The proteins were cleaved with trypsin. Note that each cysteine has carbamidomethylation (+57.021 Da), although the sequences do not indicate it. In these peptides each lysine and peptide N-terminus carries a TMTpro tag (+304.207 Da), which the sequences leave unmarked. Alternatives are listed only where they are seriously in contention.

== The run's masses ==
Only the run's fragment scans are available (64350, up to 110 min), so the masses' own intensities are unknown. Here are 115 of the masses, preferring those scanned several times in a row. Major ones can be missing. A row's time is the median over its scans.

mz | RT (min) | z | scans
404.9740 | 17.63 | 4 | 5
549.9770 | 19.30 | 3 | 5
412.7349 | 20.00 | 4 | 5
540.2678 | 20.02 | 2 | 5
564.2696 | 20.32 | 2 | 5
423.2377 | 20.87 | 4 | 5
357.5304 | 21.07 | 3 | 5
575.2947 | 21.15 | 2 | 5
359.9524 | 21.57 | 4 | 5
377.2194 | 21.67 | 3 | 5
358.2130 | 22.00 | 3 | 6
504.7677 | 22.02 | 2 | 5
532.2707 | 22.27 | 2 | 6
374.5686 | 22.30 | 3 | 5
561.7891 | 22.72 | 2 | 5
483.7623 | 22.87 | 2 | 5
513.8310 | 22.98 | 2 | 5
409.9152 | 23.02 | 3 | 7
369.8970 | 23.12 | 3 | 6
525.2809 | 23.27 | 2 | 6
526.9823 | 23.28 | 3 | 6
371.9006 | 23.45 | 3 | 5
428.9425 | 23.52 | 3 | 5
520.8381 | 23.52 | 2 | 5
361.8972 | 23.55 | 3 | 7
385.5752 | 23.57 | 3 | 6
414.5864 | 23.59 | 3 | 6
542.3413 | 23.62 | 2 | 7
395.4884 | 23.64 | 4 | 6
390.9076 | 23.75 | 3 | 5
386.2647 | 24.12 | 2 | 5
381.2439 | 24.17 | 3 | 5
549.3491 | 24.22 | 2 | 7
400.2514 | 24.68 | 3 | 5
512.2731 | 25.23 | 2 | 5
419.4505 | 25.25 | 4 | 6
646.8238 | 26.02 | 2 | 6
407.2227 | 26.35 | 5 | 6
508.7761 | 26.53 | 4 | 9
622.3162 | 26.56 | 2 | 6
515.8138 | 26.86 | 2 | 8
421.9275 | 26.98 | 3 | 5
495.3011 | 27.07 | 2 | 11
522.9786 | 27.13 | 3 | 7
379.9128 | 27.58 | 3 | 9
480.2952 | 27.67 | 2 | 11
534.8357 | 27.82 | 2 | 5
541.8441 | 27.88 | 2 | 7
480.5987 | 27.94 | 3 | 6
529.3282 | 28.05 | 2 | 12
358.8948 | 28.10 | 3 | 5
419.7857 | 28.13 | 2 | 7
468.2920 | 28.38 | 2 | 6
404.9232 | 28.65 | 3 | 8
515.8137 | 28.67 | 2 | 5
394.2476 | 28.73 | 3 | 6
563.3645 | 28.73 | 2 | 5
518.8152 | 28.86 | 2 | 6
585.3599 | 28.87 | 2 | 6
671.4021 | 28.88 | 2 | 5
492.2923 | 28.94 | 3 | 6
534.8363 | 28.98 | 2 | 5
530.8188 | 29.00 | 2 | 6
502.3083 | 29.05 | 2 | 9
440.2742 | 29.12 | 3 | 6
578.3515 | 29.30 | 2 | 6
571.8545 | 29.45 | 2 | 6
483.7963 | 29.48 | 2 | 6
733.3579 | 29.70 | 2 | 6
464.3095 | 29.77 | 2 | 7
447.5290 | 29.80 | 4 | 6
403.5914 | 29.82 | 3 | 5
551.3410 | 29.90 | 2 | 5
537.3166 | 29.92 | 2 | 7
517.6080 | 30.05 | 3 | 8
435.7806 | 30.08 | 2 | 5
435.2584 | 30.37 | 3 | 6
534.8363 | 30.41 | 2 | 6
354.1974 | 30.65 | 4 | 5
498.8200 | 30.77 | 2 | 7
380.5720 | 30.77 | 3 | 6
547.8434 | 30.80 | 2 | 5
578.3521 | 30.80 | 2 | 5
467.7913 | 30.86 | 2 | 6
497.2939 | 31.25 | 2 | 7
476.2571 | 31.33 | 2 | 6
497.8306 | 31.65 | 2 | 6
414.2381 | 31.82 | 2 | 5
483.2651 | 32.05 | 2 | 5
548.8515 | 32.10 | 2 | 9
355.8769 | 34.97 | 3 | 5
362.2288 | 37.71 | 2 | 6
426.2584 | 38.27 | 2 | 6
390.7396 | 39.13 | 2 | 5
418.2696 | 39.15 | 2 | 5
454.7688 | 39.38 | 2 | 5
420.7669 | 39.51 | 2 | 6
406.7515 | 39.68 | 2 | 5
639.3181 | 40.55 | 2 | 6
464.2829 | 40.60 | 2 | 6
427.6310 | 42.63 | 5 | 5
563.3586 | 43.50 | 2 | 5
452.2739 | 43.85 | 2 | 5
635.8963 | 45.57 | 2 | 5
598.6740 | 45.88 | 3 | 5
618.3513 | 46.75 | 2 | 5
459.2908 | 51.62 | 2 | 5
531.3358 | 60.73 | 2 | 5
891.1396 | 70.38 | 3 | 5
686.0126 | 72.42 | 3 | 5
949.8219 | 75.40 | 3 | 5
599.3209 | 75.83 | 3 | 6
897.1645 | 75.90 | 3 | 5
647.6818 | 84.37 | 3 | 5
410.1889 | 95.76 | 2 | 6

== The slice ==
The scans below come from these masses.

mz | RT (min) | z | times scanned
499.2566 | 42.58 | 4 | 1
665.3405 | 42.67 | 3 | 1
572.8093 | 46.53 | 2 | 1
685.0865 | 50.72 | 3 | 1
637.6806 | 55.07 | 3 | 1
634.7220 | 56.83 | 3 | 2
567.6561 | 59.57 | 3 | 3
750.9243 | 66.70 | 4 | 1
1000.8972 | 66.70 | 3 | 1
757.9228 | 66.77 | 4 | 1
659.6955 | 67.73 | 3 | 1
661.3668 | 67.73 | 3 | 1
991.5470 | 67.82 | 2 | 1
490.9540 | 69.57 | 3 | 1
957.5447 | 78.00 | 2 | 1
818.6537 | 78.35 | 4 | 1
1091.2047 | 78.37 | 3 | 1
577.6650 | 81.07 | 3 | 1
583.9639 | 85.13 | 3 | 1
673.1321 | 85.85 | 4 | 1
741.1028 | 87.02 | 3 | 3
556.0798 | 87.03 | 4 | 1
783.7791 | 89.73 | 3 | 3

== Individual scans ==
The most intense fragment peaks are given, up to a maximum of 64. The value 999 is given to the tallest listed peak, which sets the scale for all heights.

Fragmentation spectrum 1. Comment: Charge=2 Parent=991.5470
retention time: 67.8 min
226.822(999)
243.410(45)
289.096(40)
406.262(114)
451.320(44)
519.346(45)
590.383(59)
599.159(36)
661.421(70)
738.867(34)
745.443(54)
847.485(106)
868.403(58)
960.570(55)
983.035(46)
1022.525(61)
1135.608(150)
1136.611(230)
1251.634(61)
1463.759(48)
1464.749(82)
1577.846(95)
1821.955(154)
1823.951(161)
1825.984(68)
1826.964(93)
Peptide call: TIAAADLPTVGTAGTYR (fairly confident, 90%)
Fragment matches: b1 = 406.262 | b2 = 519.346 | b3 = 590.383 | b4 = 661.421 | b6 = 847.485 | b7 = 960.570 | precursor-NH3^2 = 983.035 | y10 = 1022.525 | y11 = 1135.608 | y15 = 1463.759

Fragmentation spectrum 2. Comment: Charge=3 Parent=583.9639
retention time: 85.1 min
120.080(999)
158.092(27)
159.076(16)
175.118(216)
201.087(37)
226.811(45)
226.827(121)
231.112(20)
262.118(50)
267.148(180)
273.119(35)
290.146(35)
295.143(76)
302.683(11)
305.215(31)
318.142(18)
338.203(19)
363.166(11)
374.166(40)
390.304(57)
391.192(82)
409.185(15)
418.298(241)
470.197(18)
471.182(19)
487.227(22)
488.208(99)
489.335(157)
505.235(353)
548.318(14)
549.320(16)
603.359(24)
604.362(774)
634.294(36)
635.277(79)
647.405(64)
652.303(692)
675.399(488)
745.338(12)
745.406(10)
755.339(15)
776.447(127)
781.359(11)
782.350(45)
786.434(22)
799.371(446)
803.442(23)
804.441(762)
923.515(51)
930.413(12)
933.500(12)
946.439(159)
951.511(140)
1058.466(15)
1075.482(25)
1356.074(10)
Peptide call: LADAEFFFNTDR (confident, 99%)
Fragment matches: Imm-F = 120.080 | y1-NH3 = 158.092 | y1 = 175.118 | internal AE = 201.087 | internal FN = 262.118 | internal FF-CO = 267.148 | y2-NH3 = 273.119 | y2 = 290.146 | internal FF = 295.143 | whole tag = 305.215 | y5-NH3^2 = 318.142 | internal FNT = 363.166 | y3-NH3 = 374.166 | a1 = 390.304 | y3 = 391.192 | internal FFN = 409.185 | b1 = 418.298 | y4-H2O = 487.227 | y4-NH3 = 488.208 | b2 = 489.335 | y4 = 505.235 | b3 = 604.362 | y5-H2O = 634.294 | y5-NH3 = 635.277 | a4 = 647.405 | y5 = 652.303 | b4 = 675.399 | a5 = 776.447 | y6-H2O = 781.359 | y6-NH3 = 782.350 | b5-H2O = 786.434 | y6 = 799.371 | b5 = 804.441 | a6 = 923.515 | b6-H2O = 933.500 | y7 = 946.439 | b6 = 951.511 | y8 = 1075.482

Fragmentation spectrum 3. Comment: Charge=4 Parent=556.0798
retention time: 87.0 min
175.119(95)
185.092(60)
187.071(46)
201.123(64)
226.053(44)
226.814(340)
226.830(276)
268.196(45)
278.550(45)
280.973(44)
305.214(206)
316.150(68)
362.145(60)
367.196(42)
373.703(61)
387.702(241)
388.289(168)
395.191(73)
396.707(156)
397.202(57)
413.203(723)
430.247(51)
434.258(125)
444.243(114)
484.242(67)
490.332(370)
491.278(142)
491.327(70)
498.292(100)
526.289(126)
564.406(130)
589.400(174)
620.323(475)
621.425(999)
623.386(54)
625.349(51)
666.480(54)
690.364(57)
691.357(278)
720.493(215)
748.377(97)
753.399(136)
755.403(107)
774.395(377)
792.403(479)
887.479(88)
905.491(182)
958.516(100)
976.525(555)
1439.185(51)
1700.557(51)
Peptide call: EGEATLAPSLDLVGKI (confident, 99%)
Fragment matches: internal PS = 185.092 | internal GE = 187.071 | internal SL = 201.123 | whole tag = 305.214 | internal SLD = 316.150 | internal PSLD = 413.203 | b1 = 434.258 | internal GK = 490.332 | b2 = 491.278 | internal PSLDL = 526.289 | y2 = 564.406 | internal VGK = 589.400 | b3 = 620.323 | y3 = 621.425 | y9^2 = 623.386 | b4 = 691.357 | y4 = 720.493 | b5-H2O = 774.395 | b5 = 792.403 | b6-H2O = 887.479 | b6 = 905.491 | b7-H2O = 958.516 | b7 = 976.525

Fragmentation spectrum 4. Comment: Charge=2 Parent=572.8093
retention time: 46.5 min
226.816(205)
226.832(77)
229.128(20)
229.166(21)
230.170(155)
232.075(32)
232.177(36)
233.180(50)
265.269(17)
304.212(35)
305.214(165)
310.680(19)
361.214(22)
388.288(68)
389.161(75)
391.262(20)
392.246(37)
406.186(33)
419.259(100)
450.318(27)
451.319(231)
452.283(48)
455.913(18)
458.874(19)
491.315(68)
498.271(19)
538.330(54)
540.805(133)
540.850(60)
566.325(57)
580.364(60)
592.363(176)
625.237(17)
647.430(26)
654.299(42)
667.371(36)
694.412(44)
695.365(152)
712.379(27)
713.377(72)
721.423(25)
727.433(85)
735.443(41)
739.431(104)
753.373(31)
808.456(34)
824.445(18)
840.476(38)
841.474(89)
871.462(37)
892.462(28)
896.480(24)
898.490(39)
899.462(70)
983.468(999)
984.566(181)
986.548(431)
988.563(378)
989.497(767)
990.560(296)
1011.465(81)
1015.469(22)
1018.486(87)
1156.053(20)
Peptide call: SVTFCAR (fairly confident, 90%)
Fragment matches: y2-NH3 = 229.128 | whole tag = 305.214 | y3-NH3 = 389.161 | b1 = 392.246 | y3 = 406.186 | b2 = 491.315 | b3 = 592.363 | y5 = 654.299 | b4-H2O = 721.423 | b4 = 739.431 | y6 = 753.373 | a5 = 871.462 | b5 = 899.462

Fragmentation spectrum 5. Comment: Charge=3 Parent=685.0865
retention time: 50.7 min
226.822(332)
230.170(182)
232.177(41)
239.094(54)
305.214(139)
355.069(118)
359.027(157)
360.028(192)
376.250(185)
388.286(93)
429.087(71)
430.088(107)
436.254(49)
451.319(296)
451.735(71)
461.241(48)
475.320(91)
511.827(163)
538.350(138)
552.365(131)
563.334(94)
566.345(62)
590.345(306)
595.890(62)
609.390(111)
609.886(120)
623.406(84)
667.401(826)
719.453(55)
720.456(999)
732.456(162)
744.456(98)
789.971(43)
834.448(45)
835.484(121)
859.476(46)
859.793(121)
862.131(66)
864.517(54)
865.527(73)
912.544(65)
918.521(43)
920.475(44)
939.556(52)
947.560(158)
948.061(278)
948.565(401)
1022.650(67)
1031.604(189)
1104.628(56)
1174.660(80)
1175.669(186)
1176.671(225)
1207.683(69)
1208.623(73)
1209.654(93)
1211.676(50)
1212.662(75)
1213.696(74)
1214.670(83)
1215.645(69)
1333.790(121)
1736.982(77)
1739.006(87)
Peptide call: AVDKPVDPATK (confident, 99%)
Fragment matches: whole tag = 305.214 | b1 = 376.250 | y1 = 451.319 | b2 = 475.320 | b4^2 = 511.827 | y2 = 552.365 | b3 = 590.345 | b6^2 = 609.886 | y3 = 623.406 | b7^2 = 667.401 | y4 = 720.456 | y8^2 = 732.456 | internal VDKP = 744.456 | y9^2 = 789.971 | y5 = 835.484 | b4 = 1022.650 | y7 = 1031.604 | b7 = 1333.790

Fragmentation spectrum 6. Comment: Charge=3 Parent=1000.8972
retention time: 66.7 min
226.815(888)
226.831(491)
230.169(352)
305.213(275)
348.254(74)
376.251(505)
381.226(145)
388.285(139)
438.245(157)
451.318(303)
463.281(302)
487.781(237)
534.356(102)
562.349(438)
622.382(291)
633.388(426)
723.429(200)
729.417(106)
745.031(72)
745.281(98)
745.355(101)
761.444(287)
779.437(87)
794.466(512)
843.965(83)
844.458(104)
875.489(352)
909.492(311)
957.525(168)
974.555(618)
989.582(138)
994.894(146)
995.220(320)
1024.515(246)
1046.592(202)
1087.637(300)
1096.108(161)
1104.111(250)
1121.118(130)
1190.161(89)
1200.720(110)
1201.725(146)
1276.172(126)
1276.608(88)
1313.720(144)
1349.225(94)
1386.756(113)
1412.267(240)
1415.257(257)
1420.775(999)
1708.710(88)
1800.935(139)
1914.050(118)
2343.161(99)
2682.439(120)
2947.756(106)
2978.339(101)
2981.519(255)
Peptide call: ASVAQNVILNETKDDATGNK (confident, 99%)
Fragment matches: whole tag = 305.213 | a1 = 348.254 | b1 = 376.251 | y1 = 451.318 | b2 = 463.281 | a3 = 534.356 | b3 = 562.349 | y3 = 622.382 | b4 = 633.388 | y4 = 723.429 | b5 = 761.444 | y9^2 = 779.437 | y5 = 794.466 | y10^2 = 843.965 | b6 = 875.489 | y6 = 909.492 | y12^2 = 957.525 | b7 = 974.555 | precursor-H2O^3 = 994.894 | precursor-NH3^3 = 995.220 | y7 = 1024.515 | b14^2 = 1046.592 | b8 = 1087.637 | b15^2 = 1104.111 | b17^2 = 1190.161 | b9 = 1200.720 | b9 M+1 = 1201.725 | y11 = 1800.935 | y12 = 1914.050

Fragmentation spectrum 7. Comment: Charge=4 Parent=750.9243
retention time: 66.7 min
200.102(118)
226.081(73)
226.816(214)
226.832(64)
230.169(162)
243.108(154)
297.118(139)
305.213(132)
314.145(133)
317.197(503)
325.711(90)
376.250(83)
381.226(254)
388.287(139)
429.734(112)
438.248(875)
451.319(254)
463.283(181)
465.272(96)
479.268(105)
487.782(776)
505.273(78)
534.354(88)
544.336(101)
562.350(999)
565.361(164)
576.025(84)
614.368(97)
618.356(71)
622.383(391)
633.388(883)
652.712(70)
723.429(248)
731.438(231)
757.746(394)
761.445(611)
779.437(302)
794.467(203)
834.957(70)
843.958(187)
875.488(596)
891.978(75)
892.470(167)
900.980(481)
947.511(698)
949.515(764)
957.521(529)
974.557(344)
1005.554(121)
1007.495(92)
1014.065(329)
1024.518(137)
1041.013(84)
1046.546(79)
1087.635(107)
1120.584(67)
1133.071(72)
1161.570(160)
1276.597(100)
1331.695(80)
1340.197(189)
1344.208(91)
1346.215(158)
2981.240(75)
The same neutral mass as scan 6, at another charge and at about the same time. Recurring here: that scan's y1, y3, y4, y5, y7, y9^2, y10^2 and y12^2.
Peptide call: ASVAQNVILNETKDDATGNK (confident, 99%)
Fragment matches: internal AQ = 200.102 | internal QN = 243.108 | whole tag = 305.213 | internal AQN = 314.145 | b1 = 376.250 | y1 = 451.319 | b2 = 463.283 | a3 = 534.354 | b3-H2O = 544.336 | b3 = 562.350 | y2 = 565.361 | y3 = 622.383 | b4 = 633.388 | y4 = 723.429 | b5 = 761.445 | y9^2 = 779.437 | y5 = 794.467 | y10-H2O^2 = 834.957 | y10^2 = 843.958 | b6 = 875.488 | y11-H2O^2 = 891.978 | y6-NH3 = 892.470 | y11^2 = 900.980 | y12^2 = 957.521 | b7 = 974.557 | y13-NH3^2 = 1005.554 | y7-NH3 = 1007.495 | y13^2 = 1014.065 | y7 = 1024.518 | b8 = 1087.635

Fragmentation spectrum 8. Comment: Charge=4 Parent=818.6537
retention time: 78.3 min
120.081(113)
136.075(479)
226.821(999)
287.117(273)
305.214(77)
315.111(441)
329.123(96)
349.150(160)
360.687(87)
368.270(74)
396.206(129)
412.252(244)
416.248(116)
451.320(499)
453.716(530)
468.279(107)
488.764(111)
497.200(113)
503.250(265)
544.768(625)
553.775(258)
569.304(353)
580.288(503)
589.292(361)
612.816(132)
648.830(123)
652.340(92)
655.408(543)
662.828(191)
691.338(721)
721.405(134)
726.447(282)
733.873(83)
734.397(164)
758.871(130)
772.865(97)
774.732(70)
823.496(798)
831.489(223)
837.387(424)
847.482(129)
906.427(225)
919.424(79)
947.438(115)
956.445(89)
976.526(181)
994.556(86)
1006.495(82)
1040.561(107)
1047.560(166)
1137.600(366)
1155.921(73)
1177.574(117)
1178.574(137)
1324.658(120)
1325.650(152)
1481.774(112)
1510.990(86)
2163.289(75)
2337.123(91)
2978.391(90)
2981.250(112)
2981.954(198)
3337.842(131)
Peptide call: YHDADVTAFGYEYGQLPGCPAGFK (confident, 99%)
Fragment matches: Imm-F = 120.081 | Imm-Y = 136.075 | whole tag = 305.214 | internal PGC = 315.111 | internal YGQ = 349.150 | b3^2 = 360.687 | b4^2 = 396.206 | y5^2 = 412.252 | y1 = 451.320 | b5^2 = 453.716 | b1 = 468.279 | internal FGYE = 497.200 | b6^2 = 503.250 | b7-H2O^2 = 544.768 | b7^2 = 553.775 | y8^2 = 569.304 | b8-H2O^2 = 580.288 | b8^2 = 589.292 | y3 = 655.408 | b9^2 = 662.828 | b10^2 = 691.338 | y4 = 726.447 | b11^2 = 772.865 | y5 = 823.496 | b12^2 = 837.387 | b5 = 906.427 | b14^2 = 947.438 | y7 = 1040.561 | y8 = 1137.600 | b8 = 1177.574 | b8 M+1 = 1178.574 | b9 = 1324.658 | b9 M+1 = 1325.650

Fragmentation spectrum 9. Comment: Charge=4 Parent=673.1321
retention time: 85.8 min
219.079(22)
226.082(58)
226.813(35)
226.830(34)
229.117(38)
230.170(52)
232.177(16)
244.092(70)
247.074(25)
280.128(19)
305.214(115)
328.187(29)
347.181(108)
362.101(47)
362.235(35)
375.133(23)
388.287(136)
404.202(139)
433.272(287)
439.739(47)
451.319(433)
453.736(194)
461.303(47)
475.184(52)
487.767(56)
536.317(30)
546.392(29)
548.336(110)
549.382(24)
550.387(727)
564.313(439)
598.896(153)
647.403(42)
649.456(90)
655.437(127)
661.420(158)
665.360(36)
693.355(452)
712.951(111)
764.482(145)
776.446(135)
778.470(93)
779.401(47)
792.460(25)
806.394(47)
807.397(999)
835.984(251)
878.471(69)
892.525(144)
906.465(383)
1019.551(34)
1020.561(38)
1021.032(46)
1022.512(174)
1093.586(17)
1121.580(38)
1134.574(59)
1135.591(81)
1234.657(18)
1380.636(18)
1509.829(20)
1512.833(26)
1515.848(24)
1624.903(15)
Peptide call: GAMENVIDMDLKDVVK (confident, 99%)
Fragment matches: internal DM-CO = 219.079 | internal EN-H2O = 226.082 | internal ID = 229.117 | internal EN = 244.092 | internal DM = 247.074 | whole tag = 305.214 | internal VID = 328.187 | internal DMD = 362.101 | b1 = 362.235 | internal MEN = 375.133 | b2 = 433.272 | y1 = 451.319 | internal IDMD = 475.184 | a3 = 536.317 | internal LK = 546.392 | internal KD = 548.336 | y2 = 550.387 | b3 = 564.313 | y5^2 = 598.896 | internal KDV = 647.403 | y3 = 649.456 | y6^2 = 655.437 | internal DLK = 661.420 | a4 = 665.360 | b4 = 693.355 | y7^2 = 712.951 | y4 = 764.482 | internal DLKD = 776.446 | y8^2 = 778.470 | a5 = 779.401 | internal MDLK = 792.460 | b5 = 807.397 | y9^2 = 835.984 | a6 = 878.471 | y10^2 = 892.525 | b6 = 906.465 | b7 = 1019.551 | b7 M+1 = 1020.561 | b13^2 = 1021.032 | b8 = 1134.574 | b10 = 1380.636

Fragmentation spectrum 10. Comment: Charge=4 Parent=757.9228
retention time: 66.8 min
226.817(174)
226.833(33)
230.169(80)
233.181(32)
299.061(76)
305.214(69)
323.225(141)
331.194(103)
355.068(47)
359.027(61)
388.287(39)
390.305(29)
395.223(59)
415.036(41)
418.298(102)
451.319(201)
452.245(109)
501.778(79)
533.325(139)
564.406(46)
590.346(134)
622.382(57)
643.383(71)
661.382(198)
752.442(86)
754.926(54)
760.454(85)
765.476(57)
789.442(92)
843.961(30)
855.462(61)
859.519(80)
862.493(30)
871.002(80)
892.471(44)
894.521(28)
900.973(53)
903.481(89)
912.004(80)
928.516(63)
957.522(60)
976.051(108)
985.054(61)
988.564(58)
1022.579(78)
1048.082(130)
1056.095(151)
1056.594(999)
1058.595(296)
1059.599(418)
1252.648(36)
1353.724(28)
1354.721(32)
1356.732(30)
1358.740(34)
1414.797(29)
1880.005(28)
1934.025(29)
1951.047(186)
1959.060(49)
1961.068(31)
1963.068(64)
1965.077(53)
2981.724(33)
Peptide call: AS[Formyl]VAQNVILNETKDDATGNK (tentative, 40%)
Fragment matches: whole tag = 305.214 | y1 = 451.319 | b3 = 590.346 | y3 = 622.382 | b4 = 661.382 | b5 = 789.442 | y10^2 = 843.961 | y6-NH3 = 892.471 | y11^2 = 900.973 | b6 = 903.481 | y12^2 = 957.522

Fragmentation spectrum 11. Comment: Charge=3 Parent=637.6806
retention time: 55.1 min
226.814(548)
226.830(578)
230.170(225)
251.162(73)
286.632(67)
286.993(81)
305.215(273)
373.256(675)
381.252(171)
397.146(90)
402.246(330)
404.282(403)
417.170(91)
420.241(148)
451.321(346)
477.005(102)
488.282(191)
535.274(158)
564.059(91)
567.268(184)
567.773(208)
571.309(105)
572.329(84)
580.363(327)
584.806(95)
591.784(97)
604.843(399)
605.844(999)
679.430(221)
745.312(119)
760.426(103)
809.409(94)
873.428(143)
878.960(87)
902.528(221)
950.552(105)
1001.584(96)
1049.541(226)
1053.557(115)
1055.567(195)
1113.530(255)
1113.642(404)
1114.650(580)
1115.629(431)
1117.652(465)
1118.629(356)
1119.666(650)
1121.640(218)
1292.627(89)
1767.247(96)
Peptide call: VWM[Oxidation]SHGDVVEK (fairly confident, 90%)
Fragment matches: whole tag = 305.215 | b1 = 404.282 | y1 = 451.321 | b7^2 = 567.268 | b7^2 M+1 = 567.773 | y2 = 580.363 | y3 = 679.430 | y6 = 950.552

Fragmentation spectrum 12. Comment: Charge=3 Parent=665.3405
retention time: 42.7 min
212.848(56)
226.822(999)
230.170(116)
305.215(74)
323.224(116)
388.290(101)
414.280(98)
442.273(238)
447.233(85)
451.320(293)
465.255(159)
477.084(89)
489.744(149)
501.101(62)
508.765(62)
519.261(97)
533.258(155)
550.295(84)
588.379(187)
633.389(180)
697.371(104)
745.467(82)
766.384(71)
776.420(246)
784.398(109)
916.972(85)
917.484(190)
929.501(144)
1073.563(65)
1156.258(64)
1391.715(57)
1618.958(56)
Peptide call: MNFSHGSPEDHK (confident, 99%)
Fragment matches: whole tag = 305.215 | y1 = 451.320 | y5^2 = 465.255 | b6^2 = 489.744 | y6^2 = 508.765 | b7^2 = 533.258 | b2 = 550.295 | y2 = 588.379 | b3 = 697.371 | b4-H2O = 766.384 | b4 = 784.398 | y5 = 929.501 | y7 = 1073.563

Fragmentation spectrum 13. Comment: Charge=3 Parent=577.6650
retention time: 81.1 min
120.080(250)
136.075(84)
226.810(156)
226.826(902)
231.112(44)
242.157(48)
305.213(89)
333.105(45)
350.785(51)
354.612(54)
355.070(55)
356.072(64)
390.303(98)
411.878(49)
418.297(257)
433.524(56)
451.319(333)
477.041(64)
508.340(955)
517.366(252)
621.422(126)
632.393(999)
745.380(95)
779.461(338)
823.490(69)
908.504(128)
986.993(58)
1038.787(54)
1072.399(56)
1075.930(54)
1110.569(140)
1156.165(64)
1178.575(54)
Peptide call: LVDFESDLGK (confident, 99%)
Fragment matches: Imm-F = 120.080 | whole tag = 305.213 | a1 = 390.303 | b1 = 418.297 | y1 = 451.319 | y2 = 508.340 | b2 = 517.366 | y3 = 621.422 | b3 = 632.393 | b4 = 779.461 | y5 = 823.490 | b5 = 908.504 | b7 = 1110.569

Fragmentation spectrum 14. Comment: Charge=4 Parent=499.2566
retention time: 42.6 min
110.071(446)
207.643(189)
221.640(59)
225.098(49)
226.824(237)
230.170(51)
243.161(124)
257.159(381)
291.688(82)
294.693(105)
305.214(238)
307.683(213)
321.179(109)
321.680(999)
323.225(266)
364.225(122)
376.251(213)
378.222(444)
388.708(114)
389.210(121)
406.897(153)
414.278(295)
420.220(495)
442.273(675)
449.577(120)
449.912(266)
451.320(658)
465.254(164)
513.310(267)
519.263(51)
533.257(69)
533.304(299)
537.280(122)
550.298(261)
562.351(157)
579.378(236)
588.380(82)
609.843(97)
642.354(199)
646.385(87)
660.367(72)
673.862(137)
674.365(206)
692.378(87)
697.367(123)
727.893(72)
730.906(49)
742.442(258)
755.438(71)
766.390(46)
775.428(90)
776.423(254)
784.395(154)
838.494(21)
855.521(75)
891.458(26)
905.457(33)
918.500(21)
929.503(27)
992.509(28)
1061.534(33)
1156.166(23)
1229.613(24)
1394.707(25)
The same neutral mass as scan 12, in a different charge state and at about the same time. Shared peaks include that scan's b2, b3, b4, b7^2, y1, y2, y5 and y5^2.
Peptide call: MNFSHGSPEDHK (confident, 99%)
Fragment matches: Imm-H = 110.071 | y2^2 = 294.693 | whole tag = 305.214 | y1 = 451.320 | y5^2 = 465.254 | b7^2 = 533.257 | y7^2 = 537.280 | b2 = 550.298 | y2 = 588.380 | b3 = 697.367 | b4-H2O = 766.390 | b4 = 784.395 | y5 = 929.503
Looks chimeric with: AHELYQK (3+, m/z 499.63): b2 = 513.310 | y2 = 579.378 | b3 = 642.354 | y3 = 742.442 | b4 = 755.438 | y4 = 855.521 | b5 = 918.500

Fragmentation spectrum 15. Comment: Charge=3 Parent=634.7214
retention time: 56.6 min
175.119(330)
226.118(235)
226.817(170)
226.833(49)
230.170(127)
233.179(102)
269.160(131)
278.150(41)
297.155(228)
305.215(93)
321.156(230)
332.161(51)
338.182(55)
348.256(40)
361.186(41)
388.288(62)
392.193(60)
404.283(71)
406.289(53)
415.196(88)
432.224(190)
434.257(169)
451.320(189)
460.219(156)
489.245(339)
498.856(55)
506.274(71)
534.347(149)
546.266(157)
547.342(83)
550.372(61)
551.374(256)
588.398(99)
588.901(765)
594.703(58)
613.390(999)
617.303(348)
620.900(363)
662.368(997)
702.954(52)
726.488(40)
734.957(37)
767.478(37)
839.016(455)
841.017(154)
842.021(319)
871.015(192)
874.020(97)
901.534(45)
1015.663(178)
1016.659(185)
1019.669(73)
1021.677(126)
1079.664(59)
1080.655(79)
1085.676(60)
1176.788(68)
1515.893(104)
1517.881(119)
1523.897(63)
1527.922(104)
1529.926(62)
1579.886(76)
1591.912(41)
Peptide call: ELDPM[Oxidation]IKK (tentative, 50%); or ELDPM[Oxidation]LKK (tentative, 50%)
The sequence fits with Ile and with Leu.
Fragment matches (best match): whole tag = 305.215 | b1 = 434.257 | y1 = 451.320 | y3^2 = 498.856 | b2 = 547.342 | y5-CH4SO^2 = 588.901 | precursor-CH4SO^3 = 613.390 | y5^2 = 620.900 | b3 = 662.368 | y7-CH4SO^2 = 702.954 | y7^2 = 734.957 | y5-CH4SO = 1176.788

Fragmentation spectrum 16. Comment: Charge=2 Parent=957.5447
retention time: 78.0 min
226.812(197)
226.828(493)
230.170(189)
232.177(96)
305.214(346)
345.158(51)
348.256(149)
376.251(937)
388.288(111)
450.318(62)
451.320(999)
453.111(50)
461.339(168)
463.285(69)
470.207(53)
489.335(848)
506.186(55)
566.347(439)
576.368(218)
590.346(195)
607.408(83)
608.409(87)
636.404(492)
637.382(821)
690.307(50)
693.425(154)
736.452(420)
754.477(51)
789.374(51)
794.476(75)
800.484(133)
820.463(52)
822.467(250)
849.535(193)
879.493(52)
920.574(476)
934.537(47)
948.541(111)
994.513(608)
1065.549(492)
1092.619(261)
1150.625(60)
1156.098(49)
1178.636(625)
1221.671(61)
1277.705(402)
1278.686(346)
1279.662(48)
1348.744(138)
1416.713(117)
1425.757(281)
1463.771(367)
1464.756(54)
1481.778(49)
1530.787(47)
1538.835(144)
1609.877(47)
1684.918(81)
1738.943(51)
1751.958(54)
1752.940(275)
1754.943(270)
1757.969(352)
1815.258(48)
Peptide call: AIFGEGDALVADK (confident, 99%)
Fragment matches: whole tag = 305.214 | a1 = 348.256 | b1 = 376.251 | y1 = 451.320 | a2 = 461.339 | b2 = 489.335 | y2 = 566.347 | a3 = 608.409 | b3 = 636.404 | y3 = 637.382 | b4 = 693.425 | y4 = 736.452 | a5 = 794.476 | b5 = 822.467 | y5 = 849.535 | b6 = 879.493 | y6 = 920.574 | precursor-H2O^2 = 948.541 | b7 = 994.513 | b8 = 1065.549 | y8 = 1092.619 | b9 = 1178.636 | y9 = 1221.671 | b10 = 1277.705 | y10 = 1278.686 | b11 = 1348.744 | y11 = 1425.757 | b12 = 1463.771 | y12 = 1538.835

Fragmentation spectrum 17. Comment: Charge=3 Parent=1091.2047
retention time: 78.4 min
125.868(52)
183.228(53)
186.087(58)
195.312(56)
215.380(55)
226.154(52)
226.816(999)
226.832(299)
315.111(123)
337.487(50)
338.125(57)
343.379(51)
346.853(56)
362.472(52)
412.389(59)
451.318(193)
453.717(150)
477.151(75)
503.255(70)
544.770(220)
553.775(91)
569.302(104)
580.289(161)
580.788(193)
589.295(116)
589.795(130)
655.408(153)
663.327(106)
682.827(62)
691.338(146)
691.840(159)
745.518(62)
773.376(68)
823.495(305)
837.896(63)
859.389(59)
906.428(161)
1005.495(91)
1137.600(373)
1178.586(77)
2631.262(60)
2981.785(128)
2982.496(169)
Same neutral mass as scan 8, in a different charge state and at about the same time. Recurring here: that scan's b7^2, b8^2, b10^2, y1, y3, y5, y8 and y8^2.
Peptide call: YHDADVTAFGYEYGQLPGCPAGFK (fairly confident, 90%)
Fragment matches: internal GQ = 186.087 | internal PGC = 315.111 | y1 = 451.318 | b5^2 = 453.717 | b6^2 = 503.255 | b7-H2O^2 = 544.770 | b7^2 = 553.775 | y8^2 = 569.302 | b8-H2O^2 = 580.289 | b8-H2O^2 M+1 = 580.788 | b8^2 = 589.295 | b8^2 M+1 = 589.795 | y3 = 655.408 | b10^2 = 691.338 | b10^2 M+1 = 691.840 | y5 = 823.495 | b5 = 906.428 | b6 = 1005.495 | y8 = 1137.600

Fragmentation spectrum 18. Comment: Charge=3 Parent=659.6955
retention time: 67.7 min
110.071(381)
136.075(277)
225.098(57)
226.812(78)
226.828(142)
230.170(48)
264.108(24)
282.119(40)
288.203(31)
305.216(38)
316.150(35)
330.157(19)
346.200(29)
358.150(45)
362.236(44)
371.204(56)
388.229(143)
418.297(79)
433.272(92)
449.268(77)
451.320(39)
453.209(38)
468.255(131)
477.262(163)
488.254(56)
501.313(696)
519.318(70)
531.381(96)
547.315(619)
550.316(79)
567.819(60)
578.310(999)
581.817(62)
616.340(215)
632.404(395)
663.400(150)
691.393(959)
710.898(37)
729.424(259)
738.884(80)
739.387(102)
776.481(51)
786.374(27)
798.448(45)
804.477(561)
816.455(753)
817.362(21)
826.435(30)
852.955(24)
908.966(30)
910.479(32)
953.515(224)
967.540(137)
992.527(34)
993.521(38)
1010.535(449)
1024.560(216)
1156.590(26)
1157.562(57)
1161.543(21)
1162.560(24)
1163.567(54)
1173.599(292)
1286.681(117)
Peptide call: GSEILYGHSLDIGGVR (confident, 99%)
Fragment matches: Imm-H = 110.071 | Imm-Y = 136.075 | internal HS = 225.098 | internal GHS-H2O = 264.108 | internal GHS = 282.119 | whole tag = 305.216 | internal SLD = 316.150 | internal YGH = 358.150 | b1 = 362.236 | y4-NH3 = 371.204 | y4 = 388.229 | b2 = 449.268 | internal HSLD = 453.209 | y9-H2O^2 = 468.255 | y9^2 = 477.262 | y5 = 501.313 | a3 = 550.316 | b3 = 578.310 | y6 = 616.340 | a4 = 663.400 | b4 = 691.393 | y7 = 729.424 | b11^2 = 738.884 | b11^2 M+1 = 739.387 | a5 = 776.481 | y8-H2O = 798.448 | b5 = 804.477 | y8 = 816.455 | y9 = 953.515 | b6 = 967.540 | y10-H2O = 992.527 | y10 = 1010.535 | b7 = 1024.560 | y11 = 1173.599 | y12 = 1286.681

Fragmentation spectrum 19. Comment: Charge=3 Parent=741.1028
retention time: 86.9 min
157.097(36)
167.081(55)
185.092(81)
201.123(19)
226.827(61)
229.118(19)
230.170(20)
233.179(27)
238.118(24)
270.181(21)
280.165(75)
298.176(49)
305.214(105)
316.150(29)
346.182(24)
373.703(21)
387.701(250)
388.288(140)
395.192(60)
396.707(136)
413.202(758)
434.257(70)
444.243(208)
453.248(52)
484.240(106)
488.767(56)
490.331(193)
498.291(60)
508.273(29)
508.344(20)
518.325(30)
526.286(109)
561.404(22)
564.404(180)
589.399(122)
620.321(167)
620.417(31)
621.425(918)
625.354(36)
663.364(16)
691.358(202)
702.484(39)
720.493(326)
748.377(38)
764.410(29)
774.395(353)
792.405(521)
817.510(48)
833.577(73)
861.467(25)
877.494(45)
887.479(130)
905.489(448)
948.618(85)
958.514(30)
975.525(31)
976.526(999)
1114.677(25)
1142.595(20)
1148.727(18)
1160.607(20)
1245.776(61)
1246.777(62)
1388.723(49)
The same neutral mass as scan 3, in a different charge state and at about the same time. The peaks in common include that scan's b3, b4, b5, b6, b7, y2, y3 and y4.
Peptide call: EGEATLAPSLDLVGKI (confident, 99%)
Fragment matches: internal VG = 157.097 | internal PS-H2O = 167.081 | internal PS = 185.092 | internal SL = 201.123 | internal LD = 229.118 | internal LVG = 270.181 | internal PSL-H2O = 280.165 | internal PSL = 298.176 | whole tag = 305.214 | internal SLD = 316.150 | internal PSLD = 413.202 | b1 = 434.257 | internal GK = 490.331 | internal PSLDL = 526.286 | y2 = 564.404 | internal VGK = 589.399 | b3 = 620.321 | y3 = 621.425 | internal PSLDLV = 625.354 | a4 = 663.364 | b4 = 691.358 | y4-H2O = 702.484 | y4 = 720.493 | a5 = 764.410 | b5-H2O = 774.395 | b5 = 792.405 | y5 = 833.577 | a6 = 877.494 | b6-H2O = 887.479 | b6 = 905.489 | b7-H2O = 958.514 | b7 = 976.526 | b9-H2O = 1142.595 | y8 = 1148.727 | b9 = 1160.607 | y9 = 1245.776 | y9 M+1 = 1246.777 | b11 = 1388.723

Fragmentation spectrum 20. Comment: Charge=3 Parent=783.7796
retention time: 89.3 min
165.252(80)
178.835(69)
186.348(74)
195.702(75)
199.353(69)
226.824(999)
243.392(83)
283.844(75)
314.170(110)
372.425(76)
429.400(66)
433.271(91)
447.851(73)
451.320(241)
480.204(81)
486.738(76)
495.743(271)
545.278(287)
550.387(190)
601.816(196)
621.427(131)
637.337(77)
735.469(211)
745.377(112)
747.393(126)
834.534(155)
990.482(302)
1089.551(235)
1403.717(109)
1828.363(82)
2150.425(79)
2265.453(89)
Peptide call: QAN[Deamidated]QGGEVLAEIVNAVK (tentative, 55%); or QANQ[Deamidated]GGEVLAEIVNAVK (tentative, 40%)
The peaks do not settle the modification site.
Fragment matches (best match): internal LAE = 314.170 | b1 = 433.271 | y1 = 451.320 | y2 = 550.387 | y3 = 621.427 | y4 = 735.469 | b4 = 747.393 | y5 = 834.534 | b7 = 990.482 | b8 = 1089.551

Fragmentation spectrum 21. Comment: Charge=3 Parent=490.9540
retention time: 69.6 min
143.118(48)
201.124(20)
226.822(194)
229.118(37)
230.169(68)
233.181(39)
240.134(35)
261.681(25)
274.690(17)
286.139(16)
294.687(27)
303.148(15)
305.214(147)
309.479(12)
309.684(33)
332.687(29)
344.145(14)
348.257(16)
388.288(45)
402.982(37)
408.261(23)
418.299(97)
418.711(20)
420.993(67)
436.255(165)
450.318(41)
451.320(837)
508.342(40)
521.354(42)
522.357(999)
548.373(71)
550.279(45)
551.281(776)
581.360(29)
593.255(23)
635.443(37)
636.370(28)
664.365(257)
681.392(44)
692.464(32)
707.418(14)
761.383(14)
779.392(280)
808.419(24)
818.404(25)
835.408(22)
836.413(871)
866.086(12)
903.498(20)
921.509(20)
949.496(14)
Peptide call: MDLDGLAK (confident, 99%)
Fragment matches: internal DL-CO = 201.124 | internal DL = 229.118 | y2^2 = 261.681 | internal LDG = 286.139 | whole tag = 305.214 | internal DLD = 344.145 | a1 = 408.261 | b1 = 436.255 | y1 = 451.320 | y2 = 522.357 | b2 = 551.281 | y3 = 635.443 | a3 = 636.370 | b3 = 664.365 | y4 = 692.464 | b4-H2O = 761.383 | b4 = 779.392 | a5 = 808.419 | b5-H2O = 818.404 | b5 = 836.413 | a6 = 921.509 | b6 = 949.496

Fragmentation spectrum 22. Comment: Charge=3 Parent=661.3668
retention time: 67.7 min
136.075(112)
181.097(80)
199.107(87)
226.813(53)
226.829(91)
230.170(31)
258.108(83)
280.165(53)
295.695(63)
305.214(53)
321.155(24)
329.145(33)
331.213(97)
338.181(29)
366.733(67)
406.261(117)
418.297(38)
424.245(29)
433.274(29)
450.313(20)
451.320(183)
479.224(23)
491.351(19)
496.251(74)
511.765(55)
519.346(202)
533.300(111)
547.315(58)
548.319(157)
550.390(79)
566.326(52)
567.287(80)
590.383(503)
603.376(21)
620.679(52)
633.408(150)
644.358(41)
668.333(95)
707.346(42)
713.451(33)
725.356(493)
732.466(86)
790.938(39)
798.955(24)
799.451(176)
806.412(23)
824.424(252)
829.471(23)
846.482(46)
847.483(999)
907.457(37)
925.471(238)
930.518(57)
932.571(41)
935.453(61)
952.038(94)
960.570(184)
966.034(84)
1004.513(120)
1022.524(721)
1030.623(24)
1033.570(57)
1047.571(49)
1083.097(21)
The same neutral mass as scan 1, at another charge and at about the same time. Shared peaks include scan 1's b1, b2, b3, b6, b7 and y10.
Peptide call: TIAAADLPTVGTAGTYR (confident, 99%)
Fragment matches: Imm-Y = 136.075 | internal PT-H2O = 181.097 | internal PT = 199.107 | internal AAD = 258.108 | whole tag = 305.214 | y2-NH3 = 321.155 | internal AAAD = 329.145 | y2 = 338.181 | b1 = 406.261 | y4-NH3 = 479.224 | a2 = 491.351 | y4 = 496.251 | y10^2 = 511.765 | b2 = 519.346 | y5 = 567.287 | b3 = 590.383 | y6 = 668.333 | y7-H2O = 707.346 | y7 = 725.356 | y8-H2O = 806.412 | y8 = 824.424 | b6-H2O = 829.471 | b6 = 847.483 | y9-H2O = 907.457 | y9 = 925.471 | a7 = 932.571 | b7 = 960.570 | y10-H2O = 1004.513 | y10 = 1022.524

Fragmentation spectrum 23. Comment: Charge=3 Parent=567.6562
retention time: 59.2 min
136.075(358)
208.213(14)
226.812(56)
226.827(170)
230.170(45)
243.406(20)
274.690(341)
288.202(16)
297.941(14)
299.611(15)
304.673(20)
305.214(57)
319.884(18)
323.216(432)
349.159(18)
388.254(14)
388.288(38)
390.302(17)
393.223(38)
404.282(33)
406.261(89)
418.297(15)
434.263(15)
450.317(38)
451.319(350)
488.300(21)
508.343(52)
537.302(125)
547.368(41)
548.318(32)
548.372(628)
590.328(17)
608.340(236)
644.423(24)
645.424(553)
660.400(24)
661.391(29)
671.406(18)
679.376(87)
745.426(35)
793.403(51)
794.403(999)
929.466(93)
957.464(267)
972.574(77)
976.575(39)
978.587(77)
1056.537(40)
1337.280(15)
Peptide call: TMAADYVPPK (confident, 99%)
Fragment matches: Imm-Y = 136.075 | y2^2 = 274.690 | whole tag = 305.214 | y3^2 = 323.216 | b1 = 406.261 | y1 = 451.319 | b2 = 537.302 | y2 = 548.372 | b3-H2O = 590.328 | b3 = 608.340 | y3 = 645.424 | b4 = 679.376 | b5 = 794.403 | a6 = 929.466 | b6 = 957.464 | b7 = 1056.537

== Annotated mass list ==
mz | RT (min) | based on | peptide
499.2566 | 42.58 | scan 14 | MNFSHGSPEDHK
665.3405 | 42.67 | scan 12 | MNFSHGSPEDHK
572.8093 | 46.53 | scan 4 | SVTFCAR
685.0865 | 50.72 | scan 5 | AVDKPVDPATK
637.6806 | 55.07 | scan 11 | VWM[Oxidation]SHGDVVEK
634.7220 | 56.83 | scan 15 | ELDPM[Oxidation]IKK (I or L uncertain)
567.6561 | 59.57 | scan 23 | TMAADYVPPK
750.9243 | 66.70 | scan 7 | ASVAQNVILNETKDDATGNK
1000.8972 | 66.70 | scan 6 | ASVAQNVILNETKDDATGNK
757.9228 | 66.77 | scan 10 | AS[Formyl]VAQNVILNETKDDATGNK (only a guess)
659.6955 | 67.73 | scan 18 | GSEILYGHSLDIGGVR
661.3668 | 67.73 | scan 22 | TIAAADLPTVGTAGTYR
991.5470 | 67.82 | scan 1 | TIAAADLPTVGTAGTYR
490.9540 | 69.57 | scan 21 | MDLDGLAK
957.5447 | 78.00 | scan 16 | AIFGEGDALVADK
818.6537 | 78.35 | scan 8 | YHDADVTAFGYEYGQLPGCPAGFK
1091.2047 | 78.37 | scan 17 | YHDADVTAFGYEYGQLPGCPAGFK
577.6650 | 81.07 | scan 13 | LVDFESDLGK
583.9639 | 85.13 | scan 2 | LADAEFFFNTDR
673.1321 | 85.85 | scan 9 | GAMENVIDMDLKDVVK
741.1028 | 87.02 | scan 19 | EGEATLAPSLDLVGKI
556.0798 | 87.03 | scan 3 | EGEATLAPSLDLVGKI
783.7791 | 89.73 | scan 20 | QAN[Deamidated]QGGEVLAEIVNAVK (site uncertain)